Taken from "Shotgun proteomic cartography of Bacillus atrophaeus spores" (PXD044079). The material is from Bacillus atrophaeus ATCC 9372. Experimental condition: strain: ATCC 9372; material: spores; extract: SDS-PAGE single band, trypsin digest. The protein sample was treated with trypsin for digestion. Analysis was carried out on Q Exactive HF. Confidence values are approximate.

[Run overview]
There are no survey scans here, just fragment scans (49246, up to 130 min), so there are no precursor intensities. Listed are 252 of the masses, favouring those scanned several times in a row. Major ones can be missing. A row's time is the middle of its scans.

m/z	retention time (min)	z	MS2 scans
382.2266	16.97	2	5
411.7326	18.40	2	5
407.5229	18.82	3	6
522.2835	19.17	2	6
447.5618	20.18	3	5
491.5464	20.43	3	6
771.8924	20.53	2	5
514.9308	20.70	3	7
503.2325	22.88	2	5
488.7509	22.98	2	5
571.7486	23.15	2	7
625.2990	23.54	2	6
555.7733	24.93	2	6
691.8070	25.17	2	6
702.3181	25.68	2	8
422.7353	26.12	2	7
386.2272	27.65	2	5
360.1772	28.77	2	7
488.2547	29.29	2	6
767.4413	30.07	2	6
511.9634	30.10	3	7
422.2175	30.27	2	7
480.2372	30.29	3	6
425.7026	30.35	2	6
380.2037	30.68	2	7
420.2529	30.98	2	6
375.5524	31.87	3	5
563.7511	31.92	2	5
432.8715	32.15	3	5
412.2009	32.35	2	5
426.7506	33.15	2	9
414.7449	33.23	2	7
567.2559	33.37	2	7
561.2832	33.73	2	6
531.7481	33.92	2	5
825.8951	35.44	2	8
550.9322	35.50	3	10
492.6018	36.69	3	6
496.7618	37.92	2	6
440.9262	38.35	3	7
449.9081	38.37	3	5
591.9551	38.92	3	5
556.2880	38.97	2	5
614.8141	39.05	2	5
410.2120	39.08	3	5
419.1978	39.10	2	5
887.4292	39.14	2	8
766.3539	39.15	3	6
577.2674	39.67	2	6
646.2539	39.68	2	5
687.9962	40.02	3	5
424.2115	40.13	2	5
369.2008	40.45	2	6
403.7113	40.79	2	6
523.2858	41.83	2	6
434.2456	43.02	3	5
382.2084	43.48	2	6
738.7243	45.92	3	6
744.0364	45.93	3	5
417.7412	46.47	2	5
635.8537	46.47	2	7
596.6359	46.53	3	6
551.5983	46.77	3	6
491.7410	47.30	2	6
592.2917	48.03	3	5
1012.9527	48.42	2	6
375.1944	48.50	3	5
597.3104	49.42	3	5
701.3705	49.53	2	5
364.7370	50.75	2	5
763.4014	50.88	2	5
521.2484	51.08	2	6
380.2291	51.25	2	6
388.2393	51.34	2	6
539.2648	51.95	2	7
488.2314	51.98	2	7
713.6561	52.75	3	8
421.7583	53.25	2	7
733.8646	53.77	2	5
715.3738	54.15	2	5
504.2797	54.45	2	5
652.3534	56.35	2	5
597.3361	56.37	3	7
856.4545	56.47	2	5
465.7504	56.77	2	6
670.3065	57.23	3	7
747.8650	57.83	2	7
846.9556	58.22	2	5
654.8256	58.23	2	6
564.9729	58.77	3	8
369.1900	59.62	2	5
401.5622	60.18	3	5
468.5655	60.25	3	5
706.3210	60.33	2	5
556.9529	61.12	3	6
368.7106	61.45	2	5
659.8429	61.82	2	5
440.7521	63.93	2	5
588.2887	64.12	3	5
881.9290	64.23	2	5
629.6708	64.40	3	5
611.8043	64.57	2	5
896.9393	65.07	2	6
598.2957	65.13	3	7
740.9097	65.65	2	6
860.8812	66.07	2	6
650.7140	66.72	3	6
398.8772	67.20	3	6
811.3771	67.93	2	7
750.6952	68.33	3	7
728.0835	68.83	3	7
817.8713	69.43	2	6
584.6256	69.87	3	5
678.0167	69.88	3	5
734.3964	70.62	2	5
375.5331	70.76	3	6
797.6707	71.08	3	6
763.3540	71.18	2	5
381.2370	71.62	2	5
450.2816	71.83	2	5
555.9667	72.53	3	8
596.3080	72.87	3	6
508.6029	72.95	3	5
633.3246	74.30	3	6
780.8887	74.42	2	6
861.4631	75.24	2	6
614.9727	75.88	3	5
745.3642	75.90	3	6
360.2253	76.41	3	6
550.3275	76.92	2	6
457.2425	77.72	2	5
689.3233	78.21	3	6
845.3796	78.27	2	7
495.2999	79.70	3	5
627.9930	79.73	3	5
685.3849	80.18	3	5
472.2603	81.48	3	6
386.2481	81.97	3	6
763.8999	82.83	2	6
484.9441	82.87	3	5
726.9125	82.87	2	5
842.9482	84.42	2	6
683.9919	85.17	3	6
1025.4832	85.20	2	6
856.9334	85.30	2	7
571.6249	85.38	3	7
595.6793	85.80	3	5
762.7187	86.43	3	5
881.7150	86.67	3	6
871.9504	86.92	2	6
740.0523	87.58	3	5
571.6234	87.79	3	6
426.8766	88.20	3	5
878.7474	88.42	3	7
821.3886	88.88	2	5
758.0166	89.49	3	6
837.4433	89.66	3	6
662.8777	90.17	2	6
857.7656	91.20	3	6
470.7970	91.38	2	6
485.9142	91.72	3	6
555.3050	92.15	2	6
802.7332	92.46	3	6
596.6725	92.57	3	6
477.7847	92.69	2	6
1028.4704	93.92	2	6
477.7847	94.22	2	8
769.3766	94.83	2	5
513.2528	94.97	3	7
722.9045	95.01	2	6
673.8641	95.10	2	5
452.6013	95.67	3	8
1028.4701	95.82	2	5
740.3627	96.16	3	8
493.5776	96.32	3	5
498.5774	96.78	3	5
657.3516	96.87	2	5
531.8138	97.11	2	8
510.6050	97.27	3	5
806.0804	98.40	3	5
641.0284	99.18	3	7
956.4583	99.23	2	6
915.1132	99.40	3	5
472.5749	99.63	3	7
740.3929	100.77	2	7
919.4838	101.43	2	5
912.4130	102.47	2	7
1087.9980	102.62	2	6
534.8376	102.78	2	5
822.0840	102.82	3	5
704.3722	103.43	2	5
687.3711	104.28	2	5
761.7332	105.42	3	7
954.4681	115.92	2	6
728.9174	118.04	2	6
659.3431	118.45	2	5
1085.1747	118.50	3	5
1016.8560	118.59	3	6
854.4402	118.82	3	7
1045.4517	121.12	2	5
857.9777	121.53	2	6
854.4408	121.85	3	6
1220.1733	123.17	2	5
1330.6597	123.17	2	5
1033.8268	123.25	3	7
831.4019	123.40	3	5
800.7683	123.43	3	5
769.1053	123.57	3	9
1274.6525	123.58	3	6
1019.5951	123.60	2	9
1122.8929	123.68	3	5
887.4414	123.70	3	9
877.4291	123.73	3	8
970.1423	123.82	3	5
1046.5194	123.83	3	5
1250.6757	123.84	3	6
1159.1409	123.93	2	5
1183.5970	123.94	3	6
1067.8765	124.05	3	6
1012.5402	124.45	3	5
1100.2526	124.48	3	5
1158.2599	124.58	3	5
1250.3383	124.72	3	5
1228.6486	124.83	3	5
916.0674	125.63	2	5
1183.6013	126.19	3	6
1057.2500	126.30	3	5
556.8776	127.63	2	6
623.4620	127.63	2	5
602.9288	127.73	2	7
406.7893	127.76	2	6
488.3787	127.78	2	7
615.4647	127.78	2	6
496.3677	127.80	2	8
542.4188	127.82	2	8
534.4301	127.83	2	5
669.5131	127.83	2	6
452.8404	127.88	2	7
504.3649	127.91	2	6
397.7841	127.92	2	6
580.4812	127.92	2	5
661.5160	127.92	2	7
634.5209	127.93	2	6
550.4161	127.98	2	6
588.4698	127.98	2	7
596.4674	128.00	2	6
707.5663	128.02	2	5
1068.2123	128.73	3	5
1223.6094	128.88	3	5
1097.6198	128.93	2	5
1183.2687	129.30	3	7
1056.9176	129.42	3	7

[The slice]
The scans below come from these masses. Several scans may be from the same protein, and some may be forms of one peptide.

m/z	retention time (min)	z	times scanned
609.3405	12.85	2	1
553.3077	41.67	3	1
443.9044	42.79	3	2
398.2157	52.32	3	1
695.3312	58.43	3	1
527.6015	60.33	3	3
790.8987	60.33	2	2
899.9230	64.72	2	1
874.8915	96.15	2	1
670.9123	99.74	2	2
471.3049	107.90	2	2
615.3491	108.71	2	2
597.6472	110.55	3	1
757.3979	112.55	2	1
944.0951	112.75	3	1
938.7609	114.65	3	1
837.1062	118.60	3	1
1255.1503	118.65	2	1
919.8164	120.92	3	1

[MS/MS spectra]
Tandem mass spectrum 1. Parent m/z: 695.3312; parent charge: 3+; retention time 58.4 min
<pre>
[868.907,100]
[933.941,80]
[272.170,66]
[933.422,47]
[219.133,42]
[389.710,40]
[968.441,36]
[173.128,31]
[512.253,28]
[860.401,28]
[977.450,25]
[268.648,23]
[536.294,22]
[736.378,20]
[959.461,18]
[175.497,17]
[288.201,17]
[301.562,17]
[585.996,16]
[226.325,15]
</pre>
Fragment assignments: 219.133 is y2 +SI, 536.294 is b4, 268.648 is b4^2, 389.710 is b6^2 +LE, 512.253 is b8^2 +MN, 868.907 is b14^2, 933.422 is b15^2 +E, 860.401 is b14-NH3^2, 968.441 is b16-NH3^2
Suggested sequence: ERLHLEMNANRQEDESI
Reliability: probable
Protein: Protein-arginine kinase (mcsB, A0ABM5M3K4)

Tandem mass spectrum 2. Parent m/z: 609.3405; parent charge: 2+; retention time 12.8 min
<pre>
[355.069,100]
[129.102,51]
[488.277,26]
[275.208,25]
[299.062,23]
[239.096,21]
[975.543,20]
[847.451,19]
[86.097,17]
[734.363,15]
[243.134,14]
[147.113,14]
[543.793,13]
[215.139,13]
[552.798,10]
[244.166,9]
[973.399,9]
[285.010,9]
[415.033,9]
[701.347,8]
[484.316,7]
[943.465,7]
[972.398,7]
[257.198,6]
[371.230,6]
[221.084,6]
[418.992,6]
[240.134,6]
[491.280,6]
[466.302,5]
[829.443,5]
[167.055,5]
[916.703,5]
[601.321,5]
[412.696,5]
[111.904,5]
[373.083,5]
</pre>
Fragment assignments: 147.113 is y1 +K, 275.208 is y2 +K, 491.280 is y4 +TD, 734.363 is y6 +NE, 847.451 is y7 +L, 975.543 is y8 +K, 488.277 is y8^2, 552.798 is y9^2 +E, 243.134 is b2 +IE, 371.230 is b3 +K, 484.316 is b4 +L, 943.465 is b8, 129.102 is y1-H2O, 257.198 is y2-H2O, 829.443 is y7-H2O, 543.793 is y9-H2O^2, 466.302 is b4-H2O, 215.139 is a2, 86.097 is imm(L/I)
Suggested sequence: IEKLNETDKK
Reliability: confident
Protein: Small ribosomal subunit protein uS19 (rpsS, A0ABM5M3T6)

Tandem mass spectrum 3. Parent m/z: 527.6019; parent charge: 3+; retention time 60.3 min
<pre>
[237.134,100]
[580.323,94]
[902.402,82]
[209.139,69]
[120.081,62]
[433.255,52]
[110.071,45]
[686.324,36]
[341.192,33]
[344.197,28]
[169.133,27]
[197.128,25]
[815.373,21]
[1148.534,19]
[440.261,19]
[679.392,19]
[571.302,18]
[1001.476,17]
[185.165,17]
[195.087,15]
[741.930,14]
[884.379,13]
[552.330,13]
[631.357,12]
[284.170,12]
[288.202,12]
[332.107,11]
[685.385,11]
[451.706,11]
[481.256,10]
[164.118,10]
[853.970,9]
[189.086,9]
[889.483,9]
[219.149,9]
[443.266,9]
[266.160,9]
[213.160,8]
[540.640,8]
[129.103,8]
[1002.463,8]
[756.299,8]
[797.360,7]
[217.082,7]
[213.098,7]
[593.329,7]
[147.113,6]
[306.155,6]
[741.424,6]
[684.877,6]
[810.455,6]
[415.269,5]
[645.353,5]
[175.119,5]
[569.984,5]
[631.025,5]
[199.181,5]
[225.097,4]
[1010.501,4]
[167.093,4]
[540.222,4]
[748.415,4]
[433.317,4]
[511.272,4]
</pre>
Fragment assignments: 147.113 is y1 +K, 284.170 is y2 +H, 341.192 is y3 +G, 440.261 is y4 +V, 571.302 is y5 +M, 686.324 is y6 +D, 815.373 is y7 +E, 902.402 is y8 +S, 451.706 is y8^2, 1001.476 is y9 +V, 1148.534 is y10 +F, 237.134 is b2 +HV, 433.255 is b4 +PV, 580.323 is b5 +F, 679.392 is b6 +V, 1010.501 is b9 +SED, 129.103 is y1-H2O, 266.160 is y2-H2O, 797.360 is y7-H2O, 748.415 is b7-H2O, 209.139 is a2, 552.330 is a5, 167.093 is int(GH-CO), 169.133 is int(VP-CO), 189.086 is int(SE-CO), 195.087 is int(GH), 197.128 is int(VP), 217.082 is int(SE), 332.107 is int(SED), 344.197 is int(PVF), 443.266 is int(VPVF), 110.071 is imm(H), 120.081 is imm(F)
Suggested sequence: HVPVFVSEDMVGHK
Reliability: confident
Protein: Small ribosomal subunit protein uS19 (rpsS, A0ABM5M3T6)

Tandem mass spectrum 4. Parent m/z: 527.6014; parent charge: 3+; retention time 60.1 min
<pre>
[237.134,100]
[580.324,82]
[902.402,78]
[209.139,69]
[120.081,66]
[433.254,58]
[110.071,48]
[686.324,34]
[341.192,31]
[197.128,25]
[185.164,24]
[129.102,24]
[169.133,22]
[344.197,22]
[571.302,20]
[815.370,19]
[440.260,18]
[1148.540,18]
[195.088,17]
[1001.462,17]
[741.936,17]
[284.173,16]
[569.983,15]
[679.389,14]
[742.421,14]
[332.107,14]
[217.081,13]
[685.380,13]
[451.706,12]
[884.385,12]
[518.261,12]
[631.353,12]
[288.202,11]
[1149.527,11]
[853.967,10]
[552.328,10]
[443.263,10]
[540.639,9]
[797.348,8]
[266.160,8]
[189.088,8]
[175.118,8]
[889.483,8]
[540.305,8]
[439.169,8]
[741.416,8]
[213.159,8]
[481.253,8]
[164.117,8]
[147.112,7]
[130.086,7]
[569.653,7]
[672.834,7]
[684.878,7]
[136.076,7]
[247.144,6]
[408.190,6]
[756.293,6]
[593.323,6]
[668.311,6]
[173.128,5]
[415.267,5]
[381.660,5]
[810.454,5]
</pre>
Same precursor as scan 3 and at about the same time. The peaks in common include scan 3's y4, y5, y6, y7, y8, y8^2, y9 and y10.
Fragment assignments: 147.112 is y1 +K, 284.173 is y2 +H, 341.192 is y3 +G, 440.260 is y4 +V, 571.302 is y5 +M, 686.324 is y6 +D, 815.370 is y7 +E, 408.190 is y7^2, 902.402 is y8 +S, 451.706 is y8^2, 1001.462 is y9 +V, 1148.540 is y10 +F, 672.834 is y12^2 +PV, 237.134 is b2 +HV, 433.254 is b4 +PV, 580.324 is b5 +F, 679.389 is b6 +V, 129.102 is y1-H2O, 130.086 is y1-NH3, 266.160 is y2-H2O, 668.311 is y6-H2O, 884.385 is y8-H2O, 209.139 is a2, 552.328 is a5, 169.133 is int(VP-CO), 189.088 is int(SE-CO), 195.088 is int(GH), 197.128 is int(VP), 217.081 is int(SE), 247.144 is int(VF), 332.107 is int(SED), 344.197 is int(PVF), 443.263 is int(VPVF), 110.071 is imm(H), 120.081 is imm(F)
Suggested sequence: HVPVFVSEDMVGHK
Reliability: confident
Protein: Small ribosomal subunit protein uS19 (rpsS, A0ABM5M3T6)

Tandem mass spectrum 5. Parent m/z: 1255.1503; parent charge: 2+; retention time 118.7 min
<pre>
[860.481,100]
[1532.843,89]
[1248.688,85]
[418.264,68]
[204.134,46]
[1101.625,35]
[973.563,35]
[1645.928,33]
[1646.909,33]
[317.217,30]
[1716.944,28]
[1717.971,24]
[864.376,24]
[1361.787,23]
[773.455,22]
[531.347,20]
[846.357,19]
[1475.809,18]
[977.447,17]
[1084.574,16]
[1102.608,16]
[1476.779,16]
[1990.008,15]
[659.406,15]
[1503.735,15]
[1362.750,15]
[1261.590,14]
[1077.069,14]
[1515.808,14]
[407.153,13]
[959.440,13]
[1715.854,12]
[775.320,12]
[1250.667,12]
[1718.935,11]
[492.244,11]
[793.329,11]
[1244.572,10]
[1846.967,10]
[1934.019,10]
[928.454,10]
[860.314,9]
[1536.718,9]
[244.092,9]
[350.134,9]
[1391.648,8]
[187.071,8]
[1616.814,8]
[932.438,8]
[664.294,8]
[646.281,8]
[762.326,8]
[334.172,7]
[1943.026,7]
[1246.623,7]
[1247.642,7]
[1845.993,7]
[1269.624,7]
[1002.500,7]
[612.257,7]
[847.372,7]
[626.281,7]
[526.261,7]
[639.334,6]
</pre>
Fragment assignments: 204.134 is y2 +GK, 317.217 is y3 +L, 418.264 is y4 +T, 531.347 is y5 +I, 659.406 is y6 +Q, 773.455 is y7 +N, 860.481 is y8 +S, 973.563 is y9 +I, 1101.625 is y10 +Q, 1248.688 is y11 +F, 1361.787 is y12 +I, 1475.809 is y13 +N, 1532.843 is y14 +G, 1645.928 is y15 +L, 1716.944 is y16 +A, 1845.993 is y17 +E, 334.172 is b3 +GIY, 664.294 is b7, 793.329 is b8 +E, 864.376 is b9 +A, 977.447 is b10 +L, 1261.590 is b13 +GNI, 1536.718 is b15 +FQ, 1084.574 is y10-NH3, 1515.808 is y14-NH3, 646.281 is b7-H2O, 775.320 is b8-H2O, 846.357 is b9-H2O, 959.440 is b10-H2O, 1244.572 is b13-NH3, 1391.648 is b14-NH3, 1246.623 is parent-NH3^2, 187.071 is int(GE), 244.092 is int(GEG), 350.134 is int(YGE), 407.153 is int(YGEG)
Suggested sequence: GIYGEGSEALGNIFQISNQITLGK
Reliability: confident
Protein: Protein-arginine kinase (mcsB, A0ABM5M3K4)

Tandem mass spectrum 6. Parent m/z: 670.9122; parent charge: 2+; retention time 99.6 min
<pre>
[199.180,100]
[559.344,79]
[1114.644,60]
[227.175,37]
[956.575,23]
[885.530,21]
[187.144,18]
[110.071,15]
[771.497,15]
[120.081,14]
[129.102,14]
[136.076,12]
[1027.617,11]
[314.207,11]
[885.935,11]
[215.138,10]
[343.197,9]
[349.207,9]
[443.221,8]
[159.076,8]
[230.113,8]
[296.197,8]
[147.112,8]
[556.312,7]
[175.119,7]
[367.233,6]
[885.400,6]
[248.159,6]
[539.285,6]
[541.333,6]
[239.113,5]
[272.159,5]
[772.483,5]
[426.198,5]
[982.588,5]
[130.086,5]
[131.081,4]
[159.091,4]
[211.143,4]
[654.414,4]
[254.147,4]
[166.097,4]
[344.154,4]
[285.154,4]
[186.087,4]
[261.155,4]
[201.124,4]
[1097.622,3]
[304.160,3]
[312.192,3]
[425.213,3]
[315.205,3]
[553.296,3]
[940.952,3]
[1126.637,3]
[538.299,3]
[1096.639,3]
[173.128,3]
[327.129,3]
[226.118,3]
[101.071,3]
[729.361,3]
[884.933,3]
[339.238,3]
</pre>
Fragment assignments: 147.112 is y1 +K, 248.159 is y2 +T, 349.207 is y3 +T, 559.344 is y5 +PL, 771.497 is y7 +VL, 885.530 is y8 +N, 956.575 is y9 +A, 1027.617 is y10 +A, 1114.644 is y11 +S, 227.175 is b2 +LI, 314.207 is b3 +S, 129.102 is y1-H2O, 130.086 is y1-NH3, 541.333 is y5-H2O, 654.414 is y6-H2O, 1096.639 is y11-H2O, 1097.622 is y11-NH3, 296.197 is b3-H2O, 367.233 is b4-H2O, 553.296 is b6-NH3, 199.180 is a2, 131.081 is int(SA-CO), 159.076 is int(SA), 173.128 is int(IS-CO), 186.087 is int(AN), 187.144 is int(LT-CO), 201.124 is int(IS), 211.143 is int(LP), 215.138 is int(LT), 230.113 is int(SAA), 254.147 is int(ISA-H2O), 272.159 is int(ISA), 285.154 is int(ANV), 312.192 is int(PLT), 343.197 is int(ISAA), 344.154 is int(SAAN)
Suggested sequence: LISAANVLPLTTK
Reliability: confident
Protein: Diadenylate cyclase (dacB, A0ABM5LXJ3)

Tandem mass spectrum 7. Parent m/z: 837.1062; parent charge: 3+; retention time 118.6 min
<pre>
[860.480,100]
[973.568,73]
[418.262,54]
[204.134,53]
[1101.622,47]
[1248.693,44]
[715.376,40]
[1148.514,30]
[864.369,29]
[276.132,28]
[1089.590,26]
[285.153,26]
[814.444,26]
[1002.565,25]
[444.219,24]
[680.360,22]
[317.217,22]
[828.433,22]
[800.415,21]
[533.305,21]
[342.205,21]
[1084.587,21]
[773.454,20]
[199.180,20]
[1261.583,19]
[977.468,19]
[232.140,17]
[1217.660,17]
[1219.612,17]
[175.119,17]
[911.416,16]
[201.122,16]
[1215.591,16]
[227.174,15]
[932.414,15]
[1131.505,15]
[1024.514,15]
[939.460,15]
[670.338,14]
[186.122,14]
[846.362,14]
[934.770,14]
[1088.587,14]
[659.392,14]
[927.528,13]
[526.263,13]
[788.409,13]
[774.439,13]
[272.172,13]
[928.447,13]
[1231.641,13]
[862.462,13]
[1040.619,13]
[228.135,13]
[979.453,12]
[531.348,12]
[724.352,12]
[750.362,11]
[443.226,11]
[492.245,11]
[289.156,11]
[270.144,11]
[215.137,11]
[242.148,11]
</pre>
Same neutral mass as scan 5, at another charge and at about the same time. The peaks in common include scan 5's y3, y4, y5, y7, y8, y9, y10 and y11.
Fragment assignments: 204.134 is y2 +GK, 317.217 is y3 +L, 418.262 is y4 +T, 531.348 is y5 +I, 773.454 is y7 +NQ, 860.480 is y8 +S, 973.568 is y9 +I, 1101.622 is y10 +Q, 1248.693 is y11 +F, 864.369 is b9, 977.468 is b10 +L, 1148.514 is b12 +GN, 1261.583 is b13 +I, 186.122 is y2-H2O, 201.122 is y4-NH3^2, 1084.587 is y10-NH3, 846.362 is b9-H2O, 1131.505 is b12-NH3, 215.137 is int(IT), 228.135 is int(NI), 242.148 is int(QI), 276.132 is int(FQ), 285.153 is int(LGN), 443.226 is int(QISN)
Suggested sequence: GIYGEGSEALGNIFQISNQITLGK
Reliability: confident
Protein: Protein-arginine kinase (mcsB, A0ABM5M3K4)

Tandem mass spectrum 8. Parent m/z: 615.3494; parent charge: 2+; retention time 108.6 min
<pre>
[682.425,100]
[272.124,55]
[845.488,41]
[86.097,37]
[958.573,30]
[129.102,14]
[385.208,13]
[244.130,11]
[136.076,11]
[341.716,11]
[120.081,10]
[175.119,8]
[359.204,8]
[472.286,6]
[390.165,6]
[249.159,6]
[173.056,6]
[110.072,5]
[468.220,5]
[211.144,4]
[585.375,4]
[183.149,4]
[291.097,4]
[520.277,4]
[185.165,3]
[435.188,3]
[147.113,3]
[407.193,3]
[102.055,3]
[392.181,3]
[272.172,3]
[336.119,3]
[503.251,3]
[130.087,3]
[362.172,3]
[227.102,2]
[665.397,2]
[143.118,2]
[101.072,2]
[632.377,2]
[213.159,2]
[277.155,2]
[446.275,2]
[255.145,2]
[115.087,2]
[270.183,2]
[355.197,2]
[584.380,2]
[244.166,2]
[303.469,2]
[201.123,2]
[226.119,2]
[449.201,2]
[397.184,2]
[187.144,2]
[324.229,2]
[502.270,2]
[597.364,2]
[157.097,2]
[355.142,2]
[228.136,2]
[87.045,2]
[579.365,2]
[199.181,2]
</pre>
Fragment assignments: 175.119 is y1 +R, 272.172 is y2 +P, 359.204 is y3 +S, 472.286 is y4 +I, 585.375 is y5 +L, 682.425 is y6 +P, 341.716 is y6^2, 845.488 is y7 +Y, 958.573 is y8 +L, 173.056 is b2 +DG, 272.124 is b3 +V, 385.208 is b4 +L, 255.145 is y2-NH3, 665.397 is y6-NH3, 244.130 is a3, 129.102 is int(GV-CO), 157.097 is int(GV), 183.149 is int(PL-CO), 185.165 is int(VL-CO), 201.123 is int(IS), 211.144 is int(PL), 213.159 is int(VL), 249.159 is int(LY-CO), 270.183 is int(GVL), 277.155 is int(LY), 324.229 is int(PLI), 86.097 is imm(L/I), 136.076 is imm(Y)
Suggested sequence: DGVLYPLISPR
Reliability: confident
Protein: Diadenylate cyclase (dacB, A0ABM5LXJ3)

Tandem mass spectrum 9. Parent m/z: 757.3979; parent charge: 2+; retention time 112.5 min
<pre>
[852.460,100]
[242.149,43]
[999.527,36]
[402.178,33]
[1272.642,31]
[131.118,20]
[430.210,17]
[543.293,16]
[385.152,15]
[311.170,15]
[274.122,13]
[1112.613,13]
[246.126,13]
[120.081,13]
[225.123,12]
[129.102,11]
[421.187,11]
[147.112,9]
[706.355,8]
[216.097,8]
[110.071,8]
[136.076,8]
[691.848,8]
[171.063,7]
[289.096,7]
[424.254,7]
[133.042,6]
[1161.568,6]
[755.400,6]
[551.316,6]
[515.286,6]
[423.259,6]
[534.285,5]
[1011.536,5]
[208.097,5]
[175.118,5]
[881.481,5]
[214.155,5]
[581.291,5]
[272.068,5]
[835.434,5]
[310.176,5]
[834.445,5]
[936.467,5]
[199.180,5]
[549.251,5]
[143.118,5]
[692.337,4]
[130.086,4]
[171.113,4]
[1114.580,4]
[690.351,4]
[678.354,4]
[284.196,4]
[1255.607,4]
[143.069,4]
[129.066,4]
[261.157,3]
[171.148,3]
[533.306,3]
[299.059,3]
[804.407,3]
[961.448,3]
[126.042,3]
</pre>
Fragment assignments: 147.112 is y1 +K, 310.176 is y2 +Y, 423.259 is y3 +L, 551.316 is y4 +Q, 755.400 is y6 +GF, 852.460 is y7 +P, 999.527 is y8 +F, 1112.613 is y9 +L, 1272.642 is y10 +C(cam), 242.149 is b2 +IQ, 402.178 is b3 +C(cam), 129.102 is y1-H2O, 130.086 is y1-NH3, 533.306 is y4-H2O, 835.434 is y7-NH3, 1255.607 is y10-NH3, 692.337 is y11-NH3^2, 225.123 is b2-NH3, 385.152 is b3-NH3, 214.155 is a2, 246.126 is int(C(cam)L-CO), 261.157 is int(LF), 274.122 is int(C(cam)L), 289.096 is int(QC(cam)), 421.187 is int(C(cam)LF), 430.210 is int(PGFQ), 543.293 is int(PGFQL), 549.251 is int(QC(cam)LF), 706.355 is int(PGFQLY), 120.081 is imm(F), 133.042 is imm(C(cam)), 136.076 is imm(Y)
Suggested sequence: IQC(cam)LFPGFQLYK
Reliability: confident
Protein: Protein-arginine kinase (mcsB, A0ABM5M3K4)

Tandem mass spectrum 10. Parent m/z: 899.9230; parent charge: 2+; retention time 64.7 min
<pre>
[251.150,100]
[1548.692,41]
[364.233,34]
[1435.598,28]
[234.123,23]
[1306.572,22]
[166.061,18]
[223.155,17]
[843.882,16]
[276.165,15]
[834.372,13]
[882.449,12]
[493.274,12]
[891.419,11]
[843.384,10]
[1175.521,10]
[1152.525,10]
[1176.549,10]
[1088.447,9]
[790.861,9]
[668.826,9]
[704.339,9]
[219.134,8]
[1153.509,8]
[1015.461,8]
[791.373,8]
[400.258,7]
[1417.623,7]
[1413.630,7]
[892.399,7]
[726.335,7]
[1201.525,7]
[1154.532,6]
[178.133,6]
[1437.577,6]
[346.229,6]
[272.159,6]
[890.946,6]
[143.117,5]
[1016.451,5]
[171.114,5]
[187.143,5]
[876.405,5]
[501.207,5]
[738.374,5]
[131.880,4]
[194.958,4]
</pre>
Relative to scan 1, the neutral mass is about 285.14 Da lighter. Recurring here: that scan's y2. Shifted by that mass, divided by the ion's charge: scan 1's b4 to 251.150 (b2 here), b14^2 to 726.335 (b12^2 here), b15^2 to 790.861 (b13^2 here).
Fragment assignments: 219.134 is y2 +SI, 876.405 is y7, 1175.521 is y10 +NAN, 1306.572 is y11 +M, 1435.598 is y12 +E, 1548.692 is y13 +L, 843.384 is y14^2 +H, 251.150 is b2 +LH, 364.233 is b3 +L, 493.274 is b4 +E, 738.374 is b6 +MN, 668.826 is b11^2, 726.335 is b12^2 +D, 790.861 is b13^2 +E, 834.372 is b14^2 +S, 1417.623 is y12-H2O, 346.229 is b3-H2O, 791.373 is b7-H2O, 223.155 is a2, 891.419 is parent-NH3^2, 843.882 is y14^2 isotope
Suggested sequence: LHLEMNANRQEDESI
Reliability: confident
Protein: Protein-arginine kinase (mcsB, A0ABM5M3K4)

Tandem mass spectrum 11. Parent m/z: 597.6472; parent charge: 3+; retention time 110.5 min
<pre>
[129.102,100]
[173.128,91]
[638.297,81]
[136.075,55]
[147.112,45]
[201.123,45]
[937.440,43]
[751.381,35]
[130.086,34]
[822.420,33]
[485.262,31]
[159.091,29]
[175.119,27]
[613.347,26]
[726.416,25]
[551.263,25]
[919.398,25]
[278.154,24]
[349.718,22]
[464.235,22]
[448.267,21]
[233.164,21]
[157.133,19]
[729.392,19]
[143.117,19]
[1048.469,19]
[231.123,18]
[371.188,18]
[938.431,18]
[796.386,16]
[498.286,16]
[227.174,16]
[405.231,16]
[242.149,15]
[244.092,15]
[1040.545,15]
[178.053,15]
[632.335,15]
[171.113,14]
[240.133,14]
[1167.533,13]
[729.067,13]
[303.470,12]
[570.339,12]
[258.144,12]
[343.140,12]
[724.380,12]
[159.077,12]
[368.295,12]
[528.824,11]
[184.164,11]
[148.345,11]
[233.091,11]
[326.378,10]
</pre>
Fragment assignments: 147.112 is y1 +K, 278.154 is y2 +M, 464.235 is y3 +W, 551.263 is y4 +S, 638.297 is y5 +S, 751.381 is y6 +L, 822.420 is y7 +A, 937.440 is y8 +D, 201.123 is b2 +SL, 613.347 is b5 +KHF, 726.416 is b6 +I, 485.262 is b8^2 +QD, 1040.545 is b9 +A, 129.102 is y1-H2O, 130.086 is y1-NH3, 1048.469 is y9-NH3, 448.267 is b4-H2O, 173.128 is a2, 242.149 is int(IQ), 244.092 is int(QD), 159.091 is imm(W)
Suggested sequence: SLKHFIQDALSSWMK
Reliability: confident
Protein: Protein-arginine kinase (mcsB, A0ABM5M3K4)

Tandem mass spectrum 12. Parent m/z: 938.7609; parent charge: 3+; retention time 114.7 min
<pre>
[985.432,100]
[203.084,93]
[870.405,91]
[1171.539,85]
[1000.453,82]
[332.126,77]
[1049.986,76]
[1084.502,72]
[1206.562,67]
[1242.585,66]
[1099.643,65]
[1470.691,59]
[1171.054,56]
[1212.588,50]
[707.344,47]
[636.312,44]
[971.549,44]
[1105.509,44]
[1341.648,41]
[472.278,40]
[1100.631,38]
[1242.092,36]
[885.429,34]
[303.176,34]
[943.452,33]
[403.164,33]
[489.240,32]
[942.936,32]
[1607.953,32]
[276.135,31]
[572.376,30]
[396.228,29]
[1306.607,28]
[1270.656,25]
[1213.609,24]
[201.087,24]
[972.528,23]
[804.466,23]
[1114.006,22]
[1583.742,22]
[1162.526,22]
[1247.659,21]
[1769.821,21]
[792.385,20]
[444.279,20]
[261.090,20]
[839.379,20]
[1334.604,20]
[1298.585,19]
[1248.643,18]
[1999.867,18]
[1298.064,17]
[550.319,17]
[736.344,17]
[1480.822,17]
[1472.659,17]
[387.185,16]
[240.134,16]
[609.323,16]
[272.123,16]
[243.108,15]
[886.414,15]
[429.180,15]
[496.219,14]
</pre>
Fragment assignments: 303.176 is y2 +QR, 489.240 is y4 +GE, 636.312 is y5 +F, 707.344 is y6 +A, 870.405 is y7 +Y, 985.432 is y8 +D, 1084.502 is y9 +V, 1212.588 is y10 +K, 1341.648 is y11 +E, 1470.691 is y12 +E, 1583.742 is y13 +I, 792.385 is y13^2, 1769.821 is y14 +W, 885.429 is y14^2, 942.936 is y15^2 +D, 1999.867 is y16 +D, 1000.453 is y16^2, 1049.986 is y17^2 +V, 1114.006 is y18^2 +Q, 1171.054 is y19^2 +N, 1206.562 is y20^2 +A, 1242.092 is y21^2 +A, 1306.607 is y22^2 +E, 203.084 is b2 +AM, 332.126 is b3 +E, 403.164 is b4 +A, 1105.509 is y18-NH3^2, 1162.526 is y19-NH3^2, 1298.064 is y22-NH3^2, 201.087 is int(EA), 243.108 is int(NQ), 261.090 is int(ME), 272.123 is int(EAA), 276.135 is int(AFG), 387.185 is int(EEK), 1242.585 is y21^2 isotope
Suggested sequence: AMEAANQVDDWIEEKVDYAFGEQR
Reliability: confident
Protein: Protein-arginine kinase (mcsB, A0ABM5M3K4)

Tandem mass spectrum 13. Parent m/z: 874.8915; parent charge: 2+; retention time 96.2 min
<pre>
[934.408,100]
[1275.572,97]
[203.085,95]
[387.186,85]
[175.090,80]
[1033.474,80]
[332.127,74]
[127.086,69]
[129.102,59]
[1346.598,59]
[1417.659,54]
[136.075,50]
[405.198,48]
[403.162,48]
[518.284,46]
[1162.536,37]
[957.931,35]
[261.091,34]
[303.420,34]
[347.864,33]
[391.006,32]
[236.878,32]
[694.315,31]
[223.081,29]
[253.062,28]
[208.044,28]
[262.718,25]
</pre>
Against scan 12, the neutral mass is about 1065.49 Da lighter. The peaks in common include that scan's b2, b3 and b4. Moved by the same mass: that scan's y12 to 405.198 (y3 here).
Fragment assignments: 405.198 is y3 +EEK, 518.284 is y4 +I, 934.408 is y7 +DDW, 1033.474 is y8 +V, 1275.572 is y10 +NQ, 1346.598 is y11 +A, 1417.659 is y12 +A, 203.085 is b2 +AM, 332.127 is b3 +E, 403.162 is b4 +A, 129.102 is y1-H2O, 387.186 is y3-H2O, 175.090 is a2, 261.091 is int(ME)
Suggested sequence: AMEAANQVDDWIEEK
Reliability: confident
Protein: Protein-arginine kinase (mcsB, A0ABM5M3K4)

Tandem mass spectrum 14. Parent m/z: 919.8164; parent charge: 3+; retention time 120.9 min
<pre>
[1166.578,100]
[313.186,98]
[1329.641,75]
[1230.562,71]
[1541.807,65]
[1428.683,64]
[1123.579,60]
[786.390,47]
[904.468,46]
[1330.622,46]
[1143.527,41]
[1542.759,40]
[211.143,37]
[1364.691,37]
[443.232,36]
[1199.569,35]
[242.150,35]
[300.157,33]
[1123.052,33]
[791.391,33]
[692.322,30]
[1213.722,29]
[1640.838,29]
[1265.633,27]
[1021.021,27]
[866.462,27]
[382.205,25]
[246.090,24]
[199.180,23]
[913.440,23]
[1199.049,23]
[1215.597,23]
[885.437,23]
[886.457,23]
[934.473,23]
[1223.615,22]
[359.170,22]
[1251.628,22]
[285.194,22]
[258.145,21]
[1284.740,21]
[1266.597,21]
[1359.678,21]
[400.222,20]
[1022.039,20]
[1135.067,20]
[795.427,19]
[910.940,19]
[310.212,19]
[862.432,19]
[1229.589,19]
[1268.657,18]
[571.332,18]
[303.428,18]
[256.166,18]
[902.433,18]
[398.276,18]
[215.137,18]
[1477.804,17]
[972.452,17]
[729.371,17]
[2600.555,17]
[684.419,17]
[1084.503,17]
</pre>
Fragment assignments: 885.437 is y8, 443.232 is y8^2, 1143.527 is y10 +EE, 1230.562 is y11 +S, 1329.641 is y12 +V, 1428.683 is y13 +V, 1541.807 is y14 +L, 1640.838 is y15 +V, 1021.021 is y19^2, 1123.052 is y21^2 +GF, 1166.578 is y22^2 +S, 1251.628 is y24^2 +GL, 256.166 is b3 +AAI, 313.186 is b4 +G, 1265.633 is y12-CH4SO, 1364.691 is y13-CH4SO, 904.468 is y17-NH3^2, 242.150 is int(AIG), 258.145 is int(GLS)
Suggested sequence: AAIGLSGFTDALVLVVSEETGKM(ox)SFAK
Reliability: probable
Protein: Diadenylate cyclase (dacB, A0ABM5LXJ3)

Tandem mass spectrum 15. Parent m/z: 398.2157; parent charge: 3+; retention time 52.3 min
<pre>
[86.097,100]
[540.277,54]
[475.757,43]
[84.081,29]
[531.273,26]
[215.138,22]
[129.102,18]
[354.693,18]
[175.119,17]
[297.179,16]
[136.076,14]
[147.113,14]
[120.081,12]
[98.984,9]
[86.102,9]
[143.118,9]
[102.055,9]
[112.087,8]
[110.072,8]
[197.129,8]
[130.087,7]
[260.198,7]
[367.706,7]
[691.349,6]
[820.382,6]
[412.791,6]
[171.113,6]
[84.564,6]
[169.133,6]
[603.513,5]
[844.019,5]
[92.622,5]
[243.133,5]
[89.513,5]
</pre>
Fragment assignments: 175.119 is y1 +R, 297.179 is y4^2 +RVY, 354.693 is y5^2 +D, 475.757 is y7^2 +LE, 540.277 is y8^2 +E, 243.133 is b2 +IE, 691.349 is y5-NH3, 531.273 is y8-H2O^2, 215.138 is a2, 86.097 is imm(L/I), 102.055 is imm(E), 112.087 is imm(R-NH3), 136.076 is imm(Y)
Suggested sequence: IELEDRVYR
Reliability: confident
Protein: Protein-arginine kinase (mcsB, A0ABM5M3K4)

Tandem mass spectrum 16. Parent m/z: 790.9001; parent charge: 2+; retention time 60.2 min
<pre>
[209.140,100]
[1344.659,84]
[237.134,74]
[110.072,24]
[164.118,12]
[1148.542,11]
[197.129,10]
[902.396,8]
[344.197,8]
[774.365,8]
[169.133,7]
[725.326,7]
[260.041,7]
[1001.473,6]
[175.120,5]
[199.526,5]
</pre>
Same neutral mass as scan 3, at another charge and at about the same time. Shared peaks include scan 3's b2, y8, y9 and y10.
Fragment assignments: 902.396 is y8, 1001.473 is y9 +V, 1148.542 is y10 +F, 1344.659 is y12 +PV, 237.134 is b2 +HV, 209.140 is a2, 169.133 is int(VP-CO), 197.129 is int(VP), 344.197 is int(PVF), 110.072 is imm(H)
Suggested sequence: HVPVFVSEDMVGHK
Reliability: probable
Protein: Small ribosomal subunit protein uS19 (rpsS, A0ABM5M3T6)

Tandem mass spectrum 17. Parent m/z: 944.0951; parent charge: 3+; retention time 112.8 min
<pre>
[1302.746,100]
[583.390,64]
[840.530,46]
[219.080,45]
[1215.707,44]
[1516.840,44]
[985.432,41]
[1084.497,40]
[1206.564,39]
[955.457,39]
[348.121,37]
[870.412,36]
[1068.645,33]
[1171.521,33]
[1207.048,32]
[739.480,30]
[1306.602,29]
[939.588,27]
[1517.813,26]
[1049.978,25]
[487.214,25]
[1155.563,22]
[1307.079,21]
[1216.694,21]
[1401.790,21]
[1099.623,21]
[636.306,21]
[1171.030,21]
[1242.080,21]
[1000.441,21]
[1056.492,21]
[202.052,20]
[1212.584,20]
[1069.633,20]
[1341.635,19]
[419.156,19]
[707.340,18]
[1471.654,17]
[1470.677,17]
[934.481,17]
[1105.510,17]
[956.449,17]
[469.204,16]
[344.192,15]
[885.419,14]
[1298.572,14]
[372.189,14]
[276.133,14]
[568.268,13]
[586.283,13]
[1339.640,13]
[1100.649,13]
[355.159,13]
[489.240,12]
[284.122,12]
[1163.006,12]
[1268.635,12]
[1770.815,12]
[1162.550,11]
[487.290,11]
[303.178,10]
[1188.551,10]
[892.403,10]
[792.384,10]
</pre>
Compared with scan 12, the neutral mass is about 16.00 Da heavier. Shared peaks include scan 12's y13^2, y14^2, y16^2, y17^2, y19^2, y20^2, y21^2 and y22^2. Moved by the same mass: that scan's b2 to 219.080, b3 to 348.121, b4 to 419.156.
Fragment assignments: 303.178 is y2 +QR, 489.240 is y4 +GE, 636.306 is y5 +F, 707.340 is y6 +A, 870.412 is y7 +Y, 985.432 is y8 +D, 1084.497 is y9 +V, 1212.584 is y10 +K, 1341.635 is y11 +E, 1470.677 is y12 +E, 792.384 is y13^2 +I, 885.419 is y14^2 +W, 1000.441 is y16^2 +DD, 1049.978 is y17^2 +V, 1171.030 is y19^2 +NQ, 1206.564 is y20^2 +A, 1242.080 is y21^2 +A, 1306.602 is y22^2 +E, 219.080 is b2 +AM(ox), 348.121 is b3 +E, 419.156 is b4 +A, 1171.521 is b20^2, 1105.510 is y18-NH3^2, 284.122 is b3-CH4SO, 355.159 is b4-CH4SO, 1163.006 is b20-NH3^2, 276.133 is int(AFG)
Suggested sequence: AM(ox)EAANQVDDWIEEKVDYAFGEQR
Reliability: confident
Protein: Protein-arginine kinase (mcsB, A0ABM5M3K4)
Looks chimeric with: TGGGVDVSFEVTGVPVVLR/2 at m/z 944.52, with 372.189 is b5, 487.214 is b6, 583.390 is y5, 586.283 is b7, 739.480 is y7, 840.530 is y8, 939.588 is y9, 1215.707 is y11

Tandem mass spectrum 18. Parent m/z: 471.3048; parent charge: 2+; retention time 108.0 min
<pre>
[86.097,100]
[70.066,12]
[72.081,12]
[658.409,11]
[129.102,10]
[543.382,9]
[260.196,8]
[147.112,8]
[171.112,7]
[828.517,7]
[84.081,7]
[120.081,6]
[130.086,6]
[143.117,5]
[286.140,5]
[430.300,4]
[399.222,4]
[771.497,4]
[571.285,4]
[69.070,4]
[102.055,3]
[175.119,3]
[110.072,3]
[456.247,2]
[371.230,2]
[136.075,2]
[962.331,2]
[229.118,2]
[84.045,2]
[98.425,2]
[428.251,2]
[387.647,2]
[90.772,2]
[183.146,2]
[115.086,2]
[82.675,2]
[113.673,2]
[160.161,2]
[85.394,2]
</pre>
Fragment assignments: 147.112 is y1 +K, 260.196 is y2 +I, 430.300 is y4 +GI, 543.382 is y5 +L, 658.409 is y6 +D, 771.497 is y7 +I, 828.517 is y8 +G, 171.112 is b2 +LG, 399.222 is b4 +ID, 129.102 is y1-H2O, 130.086 is y1-NH3, 143.117 is a2, 371.230 is a4, 229.118 is int(ID), 286.140 is int(GID), 84.081 is imm(K-NH3), 86.097 is imm(L/I)
Suggested sequence: LGIDLGIIK
Reliability: confident
Protein: Protein-arginine kinase (mcsB, A0ABM5M3K4)

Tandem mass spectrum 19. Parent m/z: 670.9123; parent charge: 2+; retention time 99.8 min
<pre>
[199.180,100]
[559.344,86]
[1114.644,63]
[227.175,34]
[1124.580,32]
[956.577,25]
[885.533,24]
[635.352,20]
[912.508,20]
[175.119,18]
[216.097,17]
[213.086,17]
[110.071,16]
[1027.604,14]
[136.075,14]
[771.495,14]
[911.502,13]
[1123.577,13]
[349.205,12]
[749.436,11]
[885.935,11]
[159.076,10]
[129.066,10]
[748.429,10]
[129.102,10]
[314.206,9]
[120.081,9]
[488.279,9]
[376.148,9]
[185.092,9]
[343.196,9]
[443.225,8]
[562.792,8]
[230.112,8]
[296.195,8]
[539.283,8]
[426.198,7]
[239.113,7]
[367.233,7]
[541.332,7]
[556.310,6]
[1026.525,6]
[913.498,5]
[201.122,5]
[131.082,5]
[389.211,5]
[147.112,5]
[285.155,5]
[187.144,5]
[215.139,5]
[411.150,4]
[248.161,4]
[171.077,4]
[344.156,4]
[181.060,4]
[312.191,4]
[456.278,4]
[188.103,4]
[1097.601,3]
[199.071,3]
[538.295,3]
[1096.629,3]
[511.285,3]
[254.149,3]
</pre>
Same precursor as scan 6 and at about the same time. Recurring here: scan 6's y2, y3, y5, y7, y8, y9, y10 and y11.
Fragment assignments: 147.112 is y1 +K, 248.161 is y2 +T, 349.205 is y3 +T, 559.344 is y5 +PL, 771.495 is y7 +VL, 885.533 is y8 +N, 956.577 is y9 +A, 1027.604 is y10 +A, 1114.644 is y11 +S, 227.175 is b2 +LI, 314.206 is b3 +S, 456.278 is b5 +AA, 129.102 is y1-H2O, 541.332 is y5-H2O, 1096.629 is y11-H2O, 1097.601 is y11-NH3, 296.195 is b3-H2O, 367.233 is b4-H2O, 199.180 is a2, 131.082 is int(SA-CO), 159.076 is int(SA), 187.144 is int(LT-CO), 201.122 is int(IS), 215.139 is int(LT), 230.112 is int(SAA), 285.155 is int(ANV), 312.191 is int(PLT), 343.196 is int(ISAA), 344.156 is int(SAAN)
Suggested sequence: LISAANVLPLTTK
Reliability: confident
Protein: Diadenylate cyclase (dacB, A0ABM5LXJ3)
Looks chimeric with: TNPDYLFVVDR/2 at m/z 669.84, with 175.119 is y1, 216.097 is b2, 389.211 is y3, 488.279 is y4, 635.352 is y5, 748.429 is y6, 1026.525 is y8, 1123.577 is y9

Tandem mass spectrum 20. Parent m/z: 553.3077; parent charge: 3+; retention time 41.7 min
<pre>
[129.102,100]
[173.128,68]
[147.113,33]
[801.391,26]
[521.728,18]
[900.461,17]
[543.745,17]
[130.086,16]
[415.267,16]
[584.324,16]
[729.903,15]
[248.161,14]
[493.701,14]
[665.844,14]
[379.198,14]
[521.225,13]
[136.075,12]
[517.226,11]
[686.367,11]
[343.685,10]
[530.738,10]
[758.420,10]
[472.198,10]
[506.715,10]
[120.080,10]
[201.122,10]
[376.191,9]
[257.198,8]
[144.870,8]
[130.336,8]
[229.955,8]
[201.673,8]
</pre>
Fragment assignments: 147.113 is y1 +K, 248.161 is y2 +T, 379.198 is y3 +M, 686.367 is y6 +GHL, 343.685 is y6^2, 801.391 is y7 +D, 900.461 is y8 +V, 201.122 is b2 +SL, 129.102 is y1-H2O, 130.086 is y1-NH3, 173.128 is a2, 257.198 is int(KK), 120.080 is imm(F)
Suggested sequence: SLKKGPFVDGHLMTK
Reliability: confident
Protein: Small ribosomal subunit protein uS19 (rpsS, A0ABM5M3T6)

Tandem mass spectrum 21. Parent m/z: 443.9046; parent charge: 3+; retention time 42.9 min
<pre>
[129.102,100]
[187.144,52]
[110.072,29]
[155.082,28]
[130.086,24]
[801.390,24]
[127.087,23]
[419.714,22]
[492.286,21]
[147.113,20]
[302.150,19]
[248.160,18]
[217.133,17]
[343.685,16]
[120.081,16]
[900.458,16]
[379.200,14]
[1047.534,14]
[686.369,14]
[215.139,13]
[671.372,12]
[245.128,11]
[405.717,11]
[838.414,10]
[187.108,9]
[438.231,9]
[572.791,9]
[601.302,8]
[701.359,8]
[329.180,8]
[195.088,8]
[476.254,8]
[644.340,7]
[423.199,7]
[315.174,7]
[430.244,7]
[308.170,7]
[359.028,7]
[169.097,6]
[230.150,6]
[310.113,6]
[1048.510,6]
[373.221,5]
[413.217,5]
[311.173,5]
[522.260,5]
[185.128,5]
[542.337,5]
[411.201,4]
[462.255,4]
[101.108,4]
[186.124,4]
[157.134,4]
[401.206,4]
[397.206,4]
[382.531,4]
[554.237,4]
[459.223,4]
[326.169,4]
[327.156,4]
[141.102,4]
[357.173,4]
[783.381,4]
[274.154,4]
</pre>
Against scan 20, this peptide measures about 328.21 Da lighter. Recurring here: scan 20's y1, y2, y3, y6, y6^2, y7 and y8.
Fragment assignments: 147.113 is y1 +K, 248.160 is y2 +T, 379.200 is y3 +M, 492.286 is y4 +L, 315.174 is y5^2 +H, 686.369 is y6 +G, 343.685 is y6^2, 801.390 is y7 +D, 900.458 is y8 +V, 1047.534 is y9 +F, 572.791 is y10^2 +P, 601.302 is y11^2 +G, 401.206 is y11^3, 186.124 is b2 +KG, 430.244 is b4 +PF, 644.340 is b6 +VD, 701.359 is b7 +G, 838.414 is b8 +H, 419.714 is b8^2, 476.254 is b9^2 +L, 129.102 is y1-H2O, 130.086 is y1-NH3, 230.150 is y2-H2O, 783.381 is y7-H2O, 169.097 is b2-NH3, 413.217 is b4-NH3, 411.201 is b8-NH3^2, 101.108 is a1, 438.231 is parent-NH3^3, 127.087 is int(GP-CO), 155.082 is int(GP), 195.088 is int(GH), 217.133 is int(PF-CO), 245.128 is int(PF), 302.150 is int(GPF), 308.170 is int(GHL), 310.113 is int(DGH), 423.199 is int(DGHL), 459.223 is int(PFVD), 110.072 is imm(H), 120.081 is imm(F)
Suggested sequence: KGPFVDGHLMTK
Reliability: confident
Protein: Small ribosomal subunit protein uS19 (rpsS, A0ABM5M3T6)

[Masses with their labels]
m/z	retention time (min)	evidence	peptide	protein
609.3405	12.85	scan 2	IEKLNETDKK	rpsS
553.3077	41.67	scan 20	SLKKGPFVDGHLMTK	rpsS
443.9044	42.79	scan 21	KGPFVDGHLMTK	rpsS
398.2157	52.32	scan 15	IELEDRVYR	mcsB
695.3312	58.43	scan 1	ERLHLEMNANRQEDESI	mcsB
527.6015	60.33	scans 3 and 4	HVPVFVSEDMVGHK	rpsS
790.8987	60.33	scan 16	HVPVFVSEDMVGHK	rpsS
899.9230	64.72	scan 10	LHLEMNANRQEDESI	mcsB
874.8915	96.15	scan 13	AMEAANQVDDWIEEK	mcsB
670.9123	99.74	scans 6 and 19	LISAANVLPLTTK	dacB
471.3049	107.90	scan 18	LGIDLGIIK	mcsB
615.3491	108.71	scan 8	DGVLYPLISPR	dacB
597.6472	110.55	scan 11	SLKHFIQDALSSWMK	mcsB
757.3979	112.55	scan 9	IQC(cam)LFPGFQLYK	mcsB
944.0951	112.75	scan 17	AM(ox)EAANQVDDWIEEKVDYAFGEQR	mcsB
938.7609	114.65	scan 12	AMEAANQVDDWIEEKVDYAFGEQR	mcsB
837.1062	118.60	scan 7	GIYGEGSEALGNIFQISNQITLGK	mcsB
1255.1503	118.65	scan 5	GIYGEGSEALGNIFQISNQITLGK	mcsB
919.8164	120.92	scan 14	AAIGLSGFTDALVLVVSEETGKM(ox)SFAK	dacB

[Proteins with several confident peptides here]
- Scans 1, 5, 7, 9, 10, 11, 12, 13, 15, 17 and 18: 9 peptides of Protein-arginine kinase (mcsB, A0ABM5M3K4). These scans cover residues 2-16, 126-161, 208-231, 264-272, 297-305 and 347-363 of its 363 residues.
- Scans 2, 3, 4, 16, 20 and 21: 4 peptides of Small ribosomal subunit protein uS19 (rpsS, A0ABM5M3T6). These scans cover residues 4-28 and 57-70 of its 92 residues.
- Scans 6, 8, 14 and 19: 3 peptides of Diadenylate cyclase (dacB, A0ABM5LXJ3). These scans cover residues 144-156 and 168-205 of its 205 residues.